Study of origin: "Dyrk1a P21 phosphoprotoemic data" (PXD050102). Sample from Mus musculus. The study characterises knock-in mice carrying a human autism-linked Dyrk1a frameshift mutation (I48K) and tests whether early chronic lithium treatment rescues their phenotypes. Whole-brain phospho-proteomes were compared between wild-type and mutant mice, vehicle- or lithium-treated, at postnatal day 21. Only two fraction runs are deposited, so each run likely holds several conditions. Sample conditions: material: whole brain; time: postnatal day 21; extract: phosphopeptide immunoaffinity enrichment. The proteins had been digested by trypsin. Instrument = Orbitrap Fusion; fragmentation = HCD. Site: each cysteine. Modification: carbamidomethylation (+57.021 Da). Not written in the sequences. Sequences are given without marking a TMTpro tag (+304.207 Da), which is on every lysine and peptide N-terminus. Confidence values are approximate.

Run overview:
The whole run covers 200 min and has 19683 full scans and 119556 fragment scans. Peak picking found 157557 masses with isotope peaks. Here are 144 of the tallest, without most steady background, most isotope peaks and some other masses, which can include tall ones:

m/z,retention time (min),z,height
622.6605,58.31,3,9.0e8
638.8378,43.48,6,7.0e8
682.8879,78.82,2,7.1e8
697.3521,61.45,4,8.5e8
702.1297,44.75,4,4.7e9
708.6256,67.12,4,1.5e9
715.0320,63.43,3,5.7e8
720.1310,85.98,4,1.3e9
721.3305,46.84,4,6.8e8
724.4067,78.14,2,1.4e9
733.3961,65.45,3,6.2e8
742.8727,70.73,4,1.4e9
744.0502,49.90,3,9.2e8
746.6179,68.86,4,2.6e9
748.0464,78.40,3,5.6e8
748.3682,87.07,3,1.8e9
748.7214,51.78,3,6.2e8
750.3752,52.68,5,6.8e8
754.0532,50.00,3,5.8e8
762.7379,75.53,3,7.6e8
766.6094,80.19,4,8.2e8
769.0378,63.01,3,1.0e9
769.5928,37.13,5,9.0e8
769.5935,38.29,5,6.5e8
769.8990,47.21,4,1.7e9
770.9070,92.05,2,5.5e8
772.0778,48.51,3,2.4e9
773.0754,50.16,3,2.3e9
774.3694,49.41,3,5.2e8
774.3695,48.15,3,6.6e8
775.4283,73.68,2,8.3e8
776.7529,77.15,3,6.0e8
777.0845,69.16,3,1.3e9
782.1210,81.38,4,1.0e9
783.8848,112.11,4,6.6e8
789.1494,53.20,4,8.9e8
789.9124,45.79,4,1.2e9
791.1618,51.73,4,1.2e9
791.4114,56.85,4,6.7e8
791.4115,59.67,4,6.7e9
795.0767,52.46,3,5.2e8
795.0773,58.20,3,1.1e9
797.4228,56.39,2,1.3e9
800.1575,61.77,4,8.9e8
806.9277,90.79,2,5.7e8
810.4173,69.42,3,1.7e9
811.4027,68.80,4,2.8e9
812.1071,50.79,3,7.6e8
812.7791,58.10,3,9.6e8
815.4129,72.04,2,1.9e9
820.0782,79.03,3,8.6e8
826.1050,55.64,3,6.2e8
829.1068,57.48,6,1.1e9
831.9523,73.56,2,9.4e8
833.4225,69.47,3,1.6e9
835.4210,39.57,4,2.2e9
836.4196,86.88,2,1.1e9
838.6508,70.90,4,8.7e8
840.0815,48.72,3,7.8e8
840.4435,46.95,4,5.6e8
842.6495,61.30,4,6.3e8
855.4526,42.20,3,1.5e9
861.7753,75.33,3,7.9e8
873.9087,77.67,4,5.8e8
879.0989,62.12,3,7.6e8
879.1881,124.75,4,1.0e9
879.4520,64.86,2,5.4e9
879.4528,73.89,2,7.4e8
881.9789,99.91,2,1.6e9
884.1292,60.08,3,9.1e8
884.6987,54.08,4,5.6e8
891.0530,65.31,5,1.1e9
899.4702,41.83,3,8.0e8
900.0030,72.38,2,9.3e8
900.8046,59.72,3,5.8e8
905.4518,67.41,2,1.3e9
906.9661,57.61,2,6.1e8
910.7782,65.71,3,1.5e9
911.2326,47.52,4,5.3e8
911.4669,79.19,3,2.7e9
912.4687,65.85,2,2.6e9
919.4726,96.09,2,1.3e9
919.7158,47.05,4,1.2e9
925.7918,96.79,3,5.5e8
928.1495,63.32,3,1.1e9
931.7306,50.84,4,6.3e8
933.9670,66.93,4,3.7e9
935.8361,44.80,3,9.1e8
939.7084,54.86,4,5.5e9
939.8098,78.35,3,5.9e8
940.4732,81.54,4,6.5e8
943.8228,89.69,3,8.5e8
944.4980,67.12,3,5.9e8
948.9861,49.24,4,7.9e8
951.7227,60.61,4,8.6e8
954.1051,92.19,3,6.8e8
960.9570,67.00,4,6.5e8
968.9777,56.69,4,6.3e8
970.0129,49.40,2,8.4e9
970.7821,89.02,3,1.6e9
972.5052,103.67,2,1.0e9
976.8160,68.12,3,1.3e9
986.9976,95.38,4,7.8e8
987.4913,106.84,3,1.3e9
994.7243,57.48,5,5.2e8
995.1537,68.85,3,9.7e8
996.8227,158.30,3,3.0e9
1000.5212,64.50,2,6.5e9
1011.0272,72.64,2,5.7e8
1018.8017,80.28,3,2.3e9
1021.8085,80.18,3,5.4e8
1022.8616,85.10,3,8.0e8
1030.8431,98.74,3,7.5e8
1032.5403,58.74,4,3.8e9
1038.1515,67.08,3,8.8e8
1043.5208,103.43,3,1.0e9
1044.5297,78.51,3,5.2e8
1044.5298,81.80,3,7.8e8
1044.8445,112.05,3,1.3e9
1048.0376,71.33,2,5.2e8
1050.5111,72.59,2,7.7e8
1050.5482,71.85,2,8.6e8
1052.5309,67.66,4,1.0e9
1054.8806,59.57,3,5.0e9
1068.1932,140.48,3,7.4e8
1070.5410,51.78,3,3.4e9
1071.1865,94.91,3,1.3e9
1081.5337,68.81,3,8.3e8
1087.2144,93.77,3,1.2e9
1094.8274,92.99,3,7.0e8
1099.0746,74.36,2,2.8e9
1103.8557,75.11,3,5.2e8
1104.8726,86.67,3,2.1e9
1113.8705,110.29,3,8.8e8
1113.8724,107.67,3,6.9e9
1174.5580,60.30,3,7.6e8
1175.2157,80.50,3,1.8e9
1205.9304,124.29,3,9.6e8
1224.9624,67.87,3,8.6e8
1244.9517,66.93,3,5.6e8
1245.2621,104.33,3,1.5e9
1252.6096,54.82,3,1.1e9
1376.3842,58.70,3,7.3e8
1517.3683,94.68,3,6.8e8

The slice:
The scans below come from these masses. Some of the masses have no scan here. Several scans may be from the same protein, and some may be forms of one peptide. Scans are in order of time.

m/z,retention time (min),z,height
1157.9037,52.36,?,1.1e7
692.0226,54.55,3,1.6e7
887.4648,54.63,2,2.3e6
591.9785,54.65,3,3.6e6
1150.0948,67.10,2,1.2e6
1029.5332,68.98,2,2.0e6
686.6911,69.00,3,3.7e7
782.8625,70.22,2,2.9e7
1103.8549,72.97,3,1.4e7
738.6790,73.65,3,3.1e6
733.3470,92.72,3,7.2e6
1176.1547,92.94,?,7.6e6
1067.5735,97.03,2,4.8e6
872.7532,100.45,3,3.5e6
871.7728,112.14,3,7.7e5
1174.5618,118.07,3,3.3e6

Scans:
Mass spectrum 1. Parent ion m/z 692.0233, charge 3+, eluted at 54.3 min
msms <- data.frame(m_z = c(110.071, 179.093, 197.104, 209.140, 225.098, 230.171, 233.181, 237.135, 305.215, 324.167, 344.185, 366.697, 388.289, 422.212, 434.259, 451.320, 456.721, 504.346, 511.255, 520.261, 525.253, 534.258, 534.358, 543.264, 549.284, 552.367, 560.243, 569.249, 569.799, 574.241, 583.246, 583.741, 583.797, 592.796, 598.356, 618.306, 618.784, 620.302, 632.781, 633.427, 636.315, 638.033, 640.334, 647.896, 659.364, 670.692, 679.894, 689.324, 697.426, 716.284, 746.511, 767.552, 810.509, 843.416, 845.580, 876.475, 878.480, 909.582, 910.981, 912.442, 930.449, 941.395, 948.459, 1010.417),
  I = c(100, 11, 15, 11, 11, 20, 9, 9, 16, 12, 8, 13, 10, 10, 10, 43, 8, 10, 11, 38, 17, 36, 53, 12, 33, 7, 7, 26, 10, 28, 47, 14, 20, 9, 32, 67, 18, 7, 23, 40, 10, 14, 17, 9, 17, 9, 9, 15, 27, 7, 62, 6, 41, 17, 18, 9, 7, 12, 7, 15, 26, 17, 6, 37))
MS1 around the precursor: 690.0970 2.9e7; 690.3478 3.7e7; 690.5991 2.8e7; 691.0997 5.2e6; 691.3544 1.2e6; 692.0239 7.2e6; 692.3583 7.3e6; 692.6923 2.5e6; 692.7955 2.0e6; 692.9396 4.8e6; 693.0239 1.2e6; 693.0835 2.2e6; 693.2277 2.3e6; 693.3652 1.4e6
Suggested sequence: EDS[Phospho]PQSHVLVM[Oxidation]K
Chance of being right: 0.99
Other possibilities: n/a
From: Sodium/potassium-transporting ATPase subunit alpha-2 (Atp1a2, Q6PIE5)
Ion assignments: 110.07 is immonium H; 197.10 is int(SH-CO); 209.14 is int(HV-CO); 225.10 is int(SH); 237.14 is int(HV); 305.22 is whole tag; 324.17 is int(SHV); 434.26 is b1; 451.32 is y1; 534.26 is b7-H3PO4(2+); 534.36 is y2-CH4SO; 549.28 is b2; 574.24 is b7-H2O(2+); 583.25 is b7(2+); 583.80 is b8-H3PO4(2+); 598.36 is y2; 618.31 is b3-H3PO4; 632.78 is b8(2+); 633.43 is y3-CH4SO; 640.33 is b9-H3PO4(2+); 647.90 is y9-CH4SO(2+); 659.36 is precursor-H3PO4(3+); 670.69 is precursor-CH4SO(3+); 679.89 is y9(2+); 689.32 is b9(2+); 697.43 is y3; 716.28 is b3; 746.51 is y4-CH4SO; 810.51 is y4; 843.42 is b5-H3PO4; 845.58 is y5-CH4SO; 909.58 is y5; 930.45 is b6-H3PO4; 941.40 is b5; 1010.42 is b6-H2O

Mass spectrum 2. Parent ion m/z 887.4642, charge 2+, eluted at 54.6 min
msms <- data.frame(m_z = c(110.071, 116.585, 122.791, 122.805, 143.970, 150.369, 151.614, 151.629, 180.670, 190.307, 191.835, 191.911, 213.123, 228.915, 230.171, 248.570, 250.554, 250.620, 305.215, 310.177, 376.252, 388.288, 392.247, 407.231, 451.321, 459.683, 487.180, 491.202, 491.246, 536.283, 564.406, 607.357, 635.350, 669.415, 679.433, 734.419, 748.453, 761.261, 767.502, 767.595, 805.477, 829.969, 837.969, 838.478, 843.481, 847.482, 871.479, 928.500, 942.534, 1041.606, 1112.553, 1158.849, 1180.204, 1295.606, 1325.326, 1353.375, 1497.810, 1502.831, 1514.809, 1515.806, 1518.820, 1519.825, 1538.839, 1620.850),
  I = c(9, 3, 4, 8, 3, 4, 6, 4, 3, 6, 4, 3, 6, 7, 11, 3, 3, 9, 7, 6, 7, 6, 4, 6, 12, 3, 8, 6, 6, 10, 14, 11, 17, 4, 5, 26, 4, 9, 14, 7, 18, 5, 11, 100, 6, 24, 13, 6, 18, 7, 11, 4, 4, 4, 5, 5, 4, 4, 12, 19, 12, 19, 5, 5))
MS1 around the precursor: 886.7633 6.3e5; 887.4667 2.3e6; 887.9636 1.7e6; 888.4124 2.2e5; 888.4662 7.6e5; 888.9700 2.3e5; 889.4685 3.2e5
Suggested sequence: ACVVHGS[Phospho]DLK
Chance of being right: 0.99
Other possibilities: n/a
From: Sodium/potassium-transporting ATPase subunit alpha-2 (Atp1a2, Q6PIE5) (or a close relative)
Ion assignments: 110.07 is immonium H; 305.22 is whole tag; 376.25 is b1; 451.32 is y1; 536.28 is b2; 564.41 is y2; 607.36 is a3; 635.35 is b3; 679.43 is y3; 734.42 is b4; 748.45 is y4-H3PO4; 805.48 is y5-H3PO4; 838.48 is precursor-H3PO4(2+); 843.48 is a5; 871.48 is b5; 928.50 is b6; 942.53 is y6-H3PO4; 1041.61 is y7-H3PO4; 1112.55 is b8-H3PO4

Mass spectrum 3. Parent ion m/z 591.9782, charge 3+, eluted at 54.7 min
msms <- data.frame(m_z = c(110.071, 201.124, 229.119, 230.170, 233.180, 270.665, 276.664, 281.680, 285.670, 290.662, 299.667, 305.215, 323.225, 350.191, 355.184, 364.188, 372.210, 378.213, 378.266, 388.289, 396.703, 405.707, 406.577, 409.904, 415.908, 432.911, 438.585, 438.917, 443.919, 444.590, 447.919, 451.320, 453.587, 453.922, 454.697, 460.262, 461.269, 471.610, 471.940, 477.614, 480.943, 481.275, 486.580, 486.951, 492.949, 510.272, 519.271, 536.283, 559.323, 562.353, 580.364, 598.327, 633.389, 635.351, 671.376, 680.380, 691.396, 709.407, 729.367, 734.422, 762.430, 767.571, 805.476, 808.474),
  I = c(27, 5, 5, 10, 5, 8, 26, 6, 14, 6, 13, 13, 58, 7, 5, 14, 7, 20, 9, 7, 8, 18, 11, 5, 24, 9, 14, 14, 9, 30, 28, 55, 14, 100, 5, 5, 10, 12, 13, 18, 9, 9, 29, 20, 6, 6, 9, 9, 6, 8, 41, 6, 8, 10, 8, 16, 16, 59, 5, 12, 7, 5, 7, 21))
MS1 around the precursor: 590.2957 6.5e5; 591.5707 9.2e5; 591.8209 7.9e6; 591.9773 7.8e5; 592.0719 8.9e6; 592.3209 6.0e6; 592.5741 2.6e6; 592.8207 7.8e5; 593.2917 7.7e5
Same neutral mass as scan 2, at another charge and at about the same time. Shared peaks include scan 2's b2, b3, b4 and y1.
Suggested sequence: ACVVHGS[Phospho]DLK
Chance of being right: 0.90
Other possibilities: n/a
From: Sodium/potassium-transporting ATPase subunit alpha-2 (Atp1a2, Q6PIE5) (or a close relative)
Ion assignments: 110.07 is immonium H; 305.22 is whole tag; 451.32 is y1; 536.28 is b2; 559.32 is precursor-H3PO4(3+); 635.35 is b3; 734.42 is b4; 805.48 is y5-H3PO4

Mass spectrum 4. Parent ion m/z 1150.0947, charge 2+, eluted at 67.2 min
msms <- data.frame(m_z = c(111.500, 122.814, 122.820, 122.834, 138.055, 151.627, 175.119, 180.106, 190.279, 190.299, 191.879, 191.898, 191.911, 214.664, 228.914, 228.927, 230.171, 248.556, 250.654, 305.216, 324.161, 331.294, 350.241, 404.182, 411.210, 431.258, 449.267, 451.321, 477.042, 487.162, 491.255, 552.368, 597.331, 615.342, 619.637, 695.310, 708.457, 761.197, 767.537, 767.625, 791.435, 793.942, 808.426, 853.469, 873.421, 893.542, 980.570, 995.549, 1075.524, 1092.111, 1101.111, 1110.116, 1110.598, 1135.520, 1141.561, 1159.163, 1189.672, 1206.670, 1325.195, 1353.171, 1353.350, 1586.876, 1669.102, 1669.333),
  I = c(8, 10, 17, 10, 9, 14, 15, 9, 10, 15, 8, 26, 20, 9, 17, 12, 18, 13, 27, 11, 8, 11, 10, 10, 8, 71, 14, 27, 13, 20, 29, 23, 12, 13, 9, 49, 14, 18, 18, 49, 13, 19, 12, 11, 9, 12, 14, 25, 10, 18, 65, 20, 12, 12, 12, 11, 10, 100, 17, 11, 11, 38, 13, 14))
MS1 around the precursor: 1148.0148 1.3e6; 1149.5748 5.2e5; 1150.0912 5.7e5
Suggested sequence: GS[Phospho]PSPPSVPESGQGVTK
Chance of being right: 0.85
Other possibilities: GSPS[Phospho]PPSVPESGQGVTK (0.10)
These differ only in where the modification sits.
From: Zinc finger protein 385A (Znf385a, Q8VD12)
Ion assignments for the leading candidate: 305.22 is whole tag; 431.26 is b2-H3PO4; 451.32 is y1; 552.37 is y2; 615.34 is b4-H3PO4; 695.31 is b4-H2O; 708.46 is y4; 793.94 is y13(2+); 893.54 is y6; 980.57 is y7; 995.55 is b8-H3PO4; 1075.52 is b8-H2O; 1101.11 is precursor-H3PO4(2+); 1206.67 is y9; 1586.88 is y13

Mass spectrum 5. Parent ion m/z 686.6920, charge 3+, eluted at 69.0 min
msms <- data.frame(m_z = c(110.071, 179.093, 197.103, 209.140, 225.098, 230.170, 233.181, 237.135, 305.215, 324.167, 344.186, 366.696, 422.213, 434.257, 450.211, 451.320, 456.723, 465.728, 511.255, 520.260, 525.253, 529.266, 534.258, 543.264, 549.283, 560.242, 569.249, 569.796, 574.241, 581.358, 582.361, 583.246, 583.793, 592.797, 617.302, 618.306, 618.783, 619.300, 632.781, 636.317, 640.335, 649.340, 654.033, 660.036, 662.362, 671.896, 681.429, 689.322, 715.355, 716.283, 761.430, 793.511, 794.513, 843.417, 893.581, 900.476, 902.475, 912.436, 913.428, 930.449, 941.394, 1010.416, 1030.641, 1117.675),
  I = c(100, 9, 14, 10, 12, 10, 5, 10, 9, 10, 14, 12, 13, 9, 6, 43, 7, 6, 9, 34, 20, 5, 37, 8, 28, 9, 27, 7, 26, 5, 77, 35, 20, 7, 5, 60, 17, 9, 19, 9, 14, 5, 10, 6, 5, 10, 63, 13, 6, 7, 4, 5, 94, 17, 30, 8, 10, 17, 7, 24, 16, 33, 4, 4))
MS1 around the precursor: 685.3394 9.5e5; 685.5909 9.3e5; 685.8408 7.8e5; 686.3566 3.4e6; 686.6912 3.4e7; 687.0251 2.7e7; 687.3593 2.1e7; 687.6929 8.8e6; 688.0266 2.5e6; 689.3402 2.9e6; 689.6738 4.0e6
Compared with scan 1, this peptide measures about 15.99 Da lighter. Recurring here: scan 1's b1, b2, b3, b5, b7(2+), b8(2+), b9(2+) and y1. Moved by the same mass, divided by the ion's charge: that scan's y2 to 582.36, y3 to 681.43, y4 to 794.51, y5 to 893.58, y9(2+) to 671.90.
Suggested sequence: EDS[Phospho]PQSHVLVMK
Chance of being right: 0.99
Other possibilities: n/a
From: Sodium/potassium-transporting ATPase subunit alpha-2 (Atp1a2, Q6PIE5)
Ion assignments: 110.07 is immonium H; 197.10 is int(SH-CO); 209.14 is int(HV-CO); 225.10 is int(SH); 237.14 is int(HV); 305.22 is whole tag; 324.17 is int(SHV); 434.26 is b1; 450.21 is int(PQSH); 451.32 is y1; 534.26 is b7-H3PO4(2+); 549.28 is b2; 574.24 is b7-H2O(2+); 582.36 is y2; 583.25 is b7(2+); 583.79 is b8-H3PO4(2+); 618.31 is b3-H3PO4; 632.78 is b8(2+); 640.34 is b9-H3PO4(2+); 654.03 is precursor-H3PO4(3+); 662.36 is int(PQSHVL); 671.90 is y9(2+); 681.43 is y3; 689.32 is b9(2+); 715.36 is b4-H3PO4; 716.28 is b3; 794.51 is y4; 843.42 is b5-H3PO4; 893.58 is y5; 930.45 is b6-H3PO4; 941.39 is b5; 1010.42 is b6-H2O; 1030.64 is y6; 1117.68 is y7

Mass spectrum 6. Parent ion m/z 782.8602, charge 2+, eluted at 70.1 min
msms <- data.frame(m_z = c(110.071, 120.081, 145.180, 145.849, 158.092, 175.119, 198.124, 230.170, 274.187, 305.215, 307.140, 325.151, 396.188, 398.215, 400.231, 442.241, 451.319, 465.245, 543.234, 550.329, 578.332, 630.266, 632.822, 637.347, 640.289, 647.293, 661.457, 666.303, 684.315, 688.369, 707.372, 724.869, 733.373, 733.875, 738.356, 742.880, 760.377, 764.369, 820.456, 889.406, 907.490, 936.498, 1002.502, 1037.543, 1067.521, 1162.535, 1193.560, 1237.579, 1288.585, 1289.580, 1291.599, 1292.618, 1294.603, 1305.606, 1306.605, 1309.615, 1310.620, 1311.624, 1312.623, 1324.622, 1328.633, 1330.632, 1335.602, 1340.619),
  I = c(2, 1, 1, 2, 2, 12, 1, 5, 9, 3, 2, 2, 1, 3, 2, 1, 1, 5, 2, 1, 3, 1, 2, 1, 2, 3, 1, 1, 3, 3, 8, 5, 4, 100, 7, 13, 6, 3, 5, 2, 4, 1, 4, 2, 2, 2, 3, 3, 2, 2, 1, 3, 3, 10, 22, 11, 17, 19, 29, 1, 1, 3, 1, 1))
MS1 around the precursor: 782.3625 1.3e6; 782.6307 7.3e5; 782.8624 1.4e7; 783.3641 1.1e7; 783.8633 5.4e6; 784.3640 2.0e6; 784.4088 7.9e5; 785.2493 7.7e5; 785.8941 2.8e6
Suggested sequence: CIELSCGS[Phospho]VR
Chance of being right: 0.99
Other possibilities: n/a
From: Sodium/potassium-transporting ATPase subunit alpha-2 (Atp1a2, Q6PIE5)
Ion assignments: 158.09 is y1-NH3; 175.12 is y1; 274.19 is y2; 305.22 is whole tag; 400.23 is y4-H3PO4; 465.25 is b1; 550.33 is a2; 578.33 is b2; 647.29 is y6-H3PO4; 707.37 is b3; 733.88 is precursor-H3PO4(2+); 760.38 is y7-H3PO4; 820.46 is b4; 907.49 is b5; 1002.50 is y9-H3PO4; 1067.52 is b6; 1193.56 is b8-H3PO4

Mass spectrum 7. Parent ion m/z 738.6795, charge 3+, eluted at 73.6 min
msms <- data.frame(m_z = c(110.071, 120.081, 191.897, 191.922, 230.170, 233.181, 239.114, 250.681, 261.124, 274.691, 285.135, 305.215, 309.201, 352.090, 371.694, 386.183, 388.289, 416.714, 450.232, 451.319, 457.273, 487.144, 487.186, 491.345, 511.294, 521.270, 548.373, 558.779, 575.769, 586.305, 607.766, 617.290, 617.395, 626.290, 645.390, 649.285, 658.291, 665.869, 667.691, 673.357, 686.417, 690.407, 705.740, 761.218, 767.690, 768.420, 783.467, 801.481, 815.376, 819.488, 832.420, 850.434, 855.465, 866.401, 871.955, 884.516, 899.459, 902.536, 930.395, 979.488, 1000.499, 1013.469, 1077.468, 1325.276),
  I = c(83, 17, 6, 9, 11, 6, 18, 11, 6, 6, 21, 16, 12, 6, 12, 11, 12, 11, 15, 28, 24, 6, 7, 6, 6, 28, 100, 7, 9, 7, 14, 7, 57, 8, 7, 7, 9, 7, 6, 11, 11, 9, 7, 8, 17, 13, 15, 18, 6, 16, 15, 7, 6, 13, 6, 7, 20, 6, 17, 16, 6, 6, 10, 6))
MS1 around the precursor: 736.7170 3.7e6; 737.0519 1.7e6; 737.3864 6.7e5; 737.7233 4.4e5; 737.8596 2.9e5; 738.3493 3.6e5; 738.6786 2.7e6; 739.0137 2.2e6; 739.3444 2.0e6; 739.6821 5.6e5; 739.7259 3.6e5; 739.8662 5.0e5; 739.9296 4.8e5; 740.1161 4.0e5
Suggested sequence: M[Oxidation]S[Phospho]PVDFHTPSS[Phospho]PK
Chance of being right: 0.98
Other possibilities: n/a
From: Pro-neuregulin-1, membrane-bound isoform (Nrg1, Q6DR98)
Ion assignments: 110.07 is immonium H; 120.08 is immonium F; 239.11 is int(HT); 274.69 is y2(2+); 285.14 is int(FH); 305.22 is whole tag; 309.20 is y3-H3PO4(2+); 352.09 is int(PSS[Phospho]); 386.18 is int(FHT); 450.23 is y5(2+); 451.32 is y1; 521.27 is b2-H3PO4; 548.37 is y2; 558.78 is b7-H3PO4(2+); 607.77 is b7(2+); 617.40 is y3-H3PO4; 649.29 is b8-H2O(2+); 658.29 is b8(2+); 801.48 is y5-H3PO4; 815.38 is b4; 832.42 is b5-H3PO4; 866.40 is b5-CH4SO; 899.46 is y5; 902.54 is y6-H3PO4; 930.40 is b5; 979.49 is b6-H3PO4; 1000.50 is y6; 1013.47 is b6-CH4SO; 1077.47 is b6

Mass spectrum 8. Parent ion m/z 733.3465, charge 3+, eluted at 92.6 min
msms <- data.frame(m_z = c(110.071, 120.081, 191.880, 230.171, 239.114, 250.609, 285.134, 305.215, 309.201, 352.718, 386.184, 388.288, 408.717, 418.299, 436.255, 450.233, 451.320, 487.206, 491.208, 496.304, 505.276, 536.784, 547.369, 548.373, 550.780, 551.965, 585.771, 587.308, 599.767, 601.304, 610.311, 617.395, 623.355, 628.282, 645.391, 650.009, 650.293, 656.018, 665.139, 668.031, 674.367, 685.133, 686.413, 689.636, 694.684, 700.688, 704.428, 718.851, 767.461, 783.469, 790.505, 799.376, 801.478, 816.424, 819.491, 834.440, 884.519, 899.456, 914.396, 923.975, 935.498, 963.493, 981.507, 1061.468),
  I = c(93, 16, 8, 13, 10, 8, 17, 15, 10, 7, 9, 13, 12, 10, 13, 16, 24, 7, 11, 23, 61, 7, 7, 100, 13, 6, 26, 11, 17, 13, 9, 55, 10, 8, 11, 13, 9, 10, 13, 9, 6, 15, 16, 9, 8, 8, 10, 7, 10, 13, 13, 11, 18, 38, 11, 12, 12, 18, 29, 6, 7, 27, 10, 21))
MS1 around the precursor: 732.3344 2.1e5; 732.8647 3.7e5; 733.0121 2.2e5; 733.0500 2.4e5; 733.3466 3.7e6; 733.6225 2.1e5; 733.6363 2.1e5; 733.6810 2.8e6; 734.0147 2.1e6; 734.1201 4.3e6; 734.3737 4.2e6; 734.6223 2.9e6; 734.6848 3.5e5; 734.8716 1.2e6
Relative to scan 7, the neutral mass is about 16.00 Da lighter. Recurring here: scan 7's y1, y2, y5 and y5(2+). Moved by the same mass, divided by the ion's charge: that scan's b4 to 799.38, b5 to 914.40, b6 to 1061.47, b7(2+) to 599.77, b8(2+) to 650.29.
Suggested sequence: MS[Phospho]PVDFHTPSS[Phospho]PK
Chance of being right: 0.98
Other possibilities: n/a
From: Pro-neuregulin-1, membrane-bound isoform (Nrg1, Q6DR98)
Ion assignments: 110.07 is immonium H; 120.08 is immonium F; 239.11 is int(HT); 285.13 is int(FH); 305.22 is whole tag; 309.20 is y3-H3PO4(2+); 352.72 is y4-H3PO4(2+); 386.18 is int(FHT); 436.26 is b1; 450.23 is y5(2+); 451.32 is y1; 505.28 is b2-H3PO4; 548.37 is y2; 550.78 is b7-H3PO4(2+); 599.77 is b7(2+); 601.30 is b8-H3PO4(2+); 617.40 is y3-H3PO4; 650.29 is b8(2+); 700.69 is precursor-H3PO4(3+); 704.43 is y4-H3PO4; 799.38 is b4; 801.48 is y5-H3PO4; 816.42 is b5-H3PO4; 899.46 is y5; 914.40 is b5; 963.49 is b6-H3PO4; 1061.47 is b6

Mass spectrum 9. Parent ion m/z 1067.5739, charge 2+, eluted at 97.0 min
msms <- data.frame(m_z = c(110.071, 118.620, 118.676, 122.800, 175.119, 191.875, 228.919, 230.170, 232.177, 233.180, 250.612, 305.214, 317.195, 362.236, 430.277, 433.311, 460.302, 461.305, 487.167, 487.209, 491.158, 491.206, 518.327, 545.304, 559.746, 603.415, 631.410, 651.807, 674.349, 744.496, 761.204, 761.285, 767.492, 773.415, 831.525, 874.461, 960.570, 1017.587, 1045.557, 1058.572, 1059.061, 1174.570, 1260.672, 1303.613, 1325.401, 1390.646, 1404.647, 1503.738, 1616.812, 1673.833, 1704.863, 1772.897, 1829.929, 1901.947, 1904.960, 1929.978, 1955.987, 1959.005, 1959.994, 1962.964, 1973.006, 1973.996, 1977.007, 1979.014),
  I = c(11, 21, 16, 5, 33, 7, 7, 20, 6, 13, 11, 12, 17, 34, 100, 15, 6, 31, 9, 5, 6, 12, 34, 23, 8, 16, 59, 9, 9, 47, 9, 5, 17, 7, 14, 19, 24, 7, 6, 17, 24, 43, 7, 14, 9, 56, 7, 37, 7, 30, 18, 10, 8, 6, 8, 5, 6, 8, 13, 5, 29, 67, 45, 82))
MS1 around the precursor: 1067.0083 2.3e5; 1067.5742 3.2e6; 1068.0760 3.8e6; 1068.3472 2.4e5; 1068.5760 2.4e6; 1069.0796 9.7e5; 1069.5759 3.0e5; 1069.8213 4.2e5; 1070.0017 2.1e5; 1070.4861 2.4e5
Suggested sequence: GVGIISEGNETVEDIAAR
Chance of being right: 0.99
Other possibilities: n/a
From: Sodium/potassium-transporting ATPase subunit alpha-2 (Atp1a2, Q6PIE5) (or a close relative)
Ion assignments: 175.12 is y1; 305.21 is whole tag; 317.20 is y3; 362.24 is b1; 430.28 is y4; 433.31 is a2; 461.31 is b2; 518.33 is b3; 545.30 is y5; 603.42 is a4; 631.41 is b4; 674.35 is y6; 744.50 is b5; 773.42 is y7; 831.53 is b6; 874.46 is y8; 960.57 is b7; 1017.59 is b8; 1058.57 is precursor-H2O(2+); 1059.06 is precursor-NH3(2+); 1174.57 is y11; 1260.67 is b10; 1303.61 is y12; 1390.65 is y13; 1503.74 is y14; 1616.81 is y15; 1673.83 is y16; 1704.86 is b14; 1772.90 is y17

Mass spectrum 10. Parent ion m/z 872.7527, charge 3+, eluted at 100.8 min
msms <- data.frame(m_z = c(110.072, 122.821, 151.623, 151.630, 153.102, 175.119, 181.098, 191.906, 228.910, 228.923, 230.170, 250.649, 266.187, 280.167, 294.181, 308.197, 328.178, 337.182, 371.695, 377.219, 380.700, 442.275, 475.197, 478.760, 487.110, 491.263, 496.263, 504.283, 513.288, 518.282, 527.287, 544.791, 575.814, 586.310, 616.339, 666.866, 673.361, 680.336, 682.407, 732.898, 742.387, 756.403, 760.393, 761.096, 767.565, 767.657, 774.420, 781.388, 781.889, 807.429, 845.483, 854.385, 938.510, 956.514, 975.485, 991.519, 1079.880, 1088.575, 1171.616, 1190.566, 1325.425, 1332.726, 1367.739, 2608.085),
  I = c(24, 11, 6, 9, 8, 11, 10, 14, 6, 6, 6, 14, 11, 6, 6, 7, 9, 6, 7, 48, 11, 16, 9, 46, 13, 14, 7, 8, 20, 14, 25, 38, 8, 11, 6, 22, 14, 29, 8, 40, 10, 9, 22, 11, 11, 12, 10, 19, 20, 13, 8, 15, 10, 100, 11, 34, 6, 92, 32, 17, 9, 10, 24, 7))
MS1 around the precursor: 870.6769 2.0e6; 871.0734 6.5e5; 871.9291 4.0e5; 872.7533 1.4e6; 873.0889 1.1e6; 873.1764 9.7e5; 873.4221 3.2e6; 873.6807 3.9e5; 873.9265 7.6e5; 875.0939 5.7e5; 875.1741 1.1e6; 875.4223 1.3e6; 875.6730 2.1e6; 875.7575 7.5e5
Suggested sequence: HSSGSLT[Phospho]PPVT[Phospho]PPITPSSSFR
Chance of being right: 0.95
Other possibilities: n/a
From: Juxtaposed with another zinc finger protein 1 (Jazf1, Q80ZQ5)
Ion assignments: 110.07 is immonium H; 175.12 is y1; 294.18 is int(PPV); 308.20 is int(PPI); 328.18 is b4-H2O(2+); 337.18 is b4(2+); 371.70 is b5-H2O(2+); 380.70 is b5(2+); 442.28 is b1; 475.20 is int(T[Phospho]PPV); 478.76 is b7-H3PO4(2+); 496.26 is y9(2+); 527.29 is b8-H3PO4(2+); 544.79 is y10(2+); 575.81 is b9-H3PO4(2+); 586.31 is y11-H3PO4(2+); 616.34 is b3; 673.36 is b4; 680.34 is y6; 732.90 is y14-H3PO4(2+); 742.39 is b5-H2O; 760.39 is b5; 781.39 is y7; 781.89 is y14(2+); 956.51 is b7-H3PO4; 991.52 is y9; 1088.58 is y10; 1171.62 is y11-H3PO4; 1367.74 is y13-H3PO4

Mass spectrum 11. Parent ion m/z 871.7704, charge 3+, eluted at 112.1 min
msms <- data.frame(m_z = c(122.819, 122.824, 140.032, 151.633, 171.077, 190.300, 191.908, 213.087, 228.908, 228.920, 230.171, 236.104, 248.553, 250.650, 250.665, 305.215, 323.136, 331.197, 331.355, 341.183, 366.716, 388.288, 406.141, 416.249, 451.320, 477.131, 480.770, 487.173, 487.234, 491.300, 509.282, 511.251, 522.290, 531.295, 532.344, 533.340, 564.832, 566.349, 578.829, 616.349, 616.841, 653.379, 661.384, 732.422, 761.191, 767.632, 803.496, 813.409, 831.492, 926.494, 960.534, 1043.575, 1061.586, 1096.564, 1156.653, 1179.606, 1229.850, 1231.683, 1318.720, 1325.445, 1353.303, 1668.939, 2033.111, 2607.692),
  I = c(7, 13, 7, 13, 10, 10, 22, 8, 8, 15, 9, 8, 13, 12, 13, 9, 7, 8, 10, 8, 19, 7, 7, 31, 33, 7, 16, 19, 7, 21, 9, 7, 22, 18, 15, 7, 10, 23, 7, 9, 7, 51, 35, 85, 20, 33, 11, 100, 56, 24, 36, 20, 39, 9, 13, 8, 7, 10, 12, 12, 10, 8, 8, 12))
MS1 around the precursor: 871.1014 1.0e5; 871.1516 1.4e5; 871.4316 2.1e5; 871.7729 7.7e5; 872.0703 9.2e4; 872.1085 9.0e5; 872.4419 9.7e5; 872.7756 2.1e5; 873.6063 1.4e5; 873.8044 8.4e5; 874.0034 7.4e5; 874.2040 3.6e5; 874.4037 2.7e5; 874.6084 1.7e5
Suggested sequence: NLEAVETLGSTS[Phospho]TICSDK
Chance of being right: 0.60
Other possibilities: NLEAVETLGSTST[Phospho]ICSDK (0.30); NLEAVETLGST[Phospho]STICSDK (0.05)
These differ only in where the modification sits.
From: Sodium/potassium-transporting ATPase subunit alpha-2 (Atp1a2, Q6PIE5) (or a close relative)
Ion assignments for the leading candidate: 305.22 is whole tag; 451.32 is y1; 532.34 is b2; 566.35 is y2; 653.38 is y3; 661.38 is b3; 732.42 is b4; 803.50 is a5; 813.41 is y4; 831.49 is b5; 926.49 is y5; 960.53 is b6; 1043.58 is b7-H2O; 1061.59 is b7; 1096.56 is y7-H3PO4; 1156.65 is b8-H2O; 1231.68 is b9; 1318.72 is b10

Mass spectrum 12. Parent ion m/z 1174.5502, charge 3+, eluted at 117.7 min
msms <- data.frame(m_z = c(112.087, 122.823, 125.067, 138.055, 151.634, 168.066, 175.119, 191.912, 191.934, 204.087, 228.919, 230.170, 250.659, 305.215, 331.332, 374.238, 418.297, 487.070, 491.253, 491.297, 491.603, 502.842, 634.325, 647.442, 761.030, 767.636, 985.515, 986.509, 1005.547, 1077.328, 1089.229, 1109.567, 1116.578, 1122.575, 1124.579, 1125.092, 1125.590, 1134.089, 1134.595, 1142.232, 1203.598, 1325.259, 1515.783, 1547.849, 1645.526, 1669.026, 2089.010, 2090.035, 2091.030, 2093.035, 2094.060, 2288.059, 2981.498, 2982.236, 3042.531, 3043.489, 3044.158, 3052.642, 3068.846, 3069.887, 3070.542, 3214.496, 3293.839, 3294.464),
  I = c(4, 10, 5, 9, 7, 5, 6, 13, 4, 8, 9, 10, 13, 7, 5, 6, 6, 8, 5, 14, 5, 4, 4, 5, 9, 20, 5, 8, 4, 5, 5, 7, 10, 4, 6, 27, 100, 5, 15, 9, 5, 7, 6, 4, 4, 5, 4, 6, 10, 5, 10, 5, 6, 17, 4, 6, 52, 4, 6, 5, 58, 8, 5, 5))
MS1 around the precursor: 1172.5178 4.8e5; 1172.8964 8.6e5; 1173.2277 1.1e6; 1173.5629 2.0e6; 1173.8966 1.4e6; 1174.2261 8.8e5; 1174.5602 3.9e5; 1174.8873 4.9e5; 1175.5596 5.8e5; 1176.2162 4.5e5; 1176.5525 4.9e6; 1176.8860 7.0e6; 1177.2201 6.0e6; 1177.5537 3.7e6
Suggested sequence: none found

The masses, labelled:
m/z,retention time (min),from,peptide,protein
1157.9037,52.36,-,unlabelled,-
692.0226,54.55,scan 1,EDS[Phospho]PQSHVLVM[Oxidation]K,Atp1a2
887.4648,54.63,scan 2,ACVVHGS[Phospho]DLK,Atp1a2 (or a close relative)
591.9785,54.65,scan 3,ACVVHGS[Phospho]DLK,Atp1a2 (or a close relative)
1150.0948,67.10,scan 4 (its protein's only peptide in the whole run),GS[Phospho]PSPPSVPESGQGVTK (site uncertain),Znf385a (rests on one peptide)
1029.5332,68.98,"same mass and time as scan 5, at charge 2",EDS[Phospho]PQSHVLVMK,Atp1a2
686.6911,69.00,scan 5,EDS[Phospho]PQSHVLVMK,Atp1a2
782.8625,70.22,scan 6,CIELSCGS[Phospho]VR,Atp1a2
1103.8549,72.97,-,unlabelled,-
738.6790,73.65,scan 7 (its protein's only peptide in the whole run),M[Oxidation]S[Phospho]PVDFHTPSS[Phospho]PK,Nrg1 (rests on one peptide)
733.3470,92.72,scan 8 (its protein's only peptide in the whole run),MS[Phospho]PVDFHTPSS[Phospho]PK,Nrg1 (rests on one peptide)
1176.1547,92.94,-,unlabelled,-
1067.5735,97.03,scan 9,GVGIISEGNETVEDIAAR,Atp1a2 (or a close relative)
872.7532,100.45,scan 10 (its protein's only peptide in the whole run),HSSGSLT[Phospho]PPVT[Phospho]PPITPSSSFR,Jazf1 (rests on one peptide)
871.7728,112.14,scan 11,NLEAVETLGSTS[Phospho]TICSDK (site uncertain),Atp1a2 (or a close relative)
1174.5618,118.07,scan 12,unlabelled,-

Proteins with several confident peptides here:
- Scans 1, 2, 3, 5, 6, 9 and 11: 5 peptides of Sodium/potassium-transporting ATPase subunit alpha-2 (Atp1a2, Q6PIE5). These scans cover residues 358-375, 457-466, 494-505, 627-644 and 659-668 of its 1020 residues. 3 of the peptides could also come from a close relative.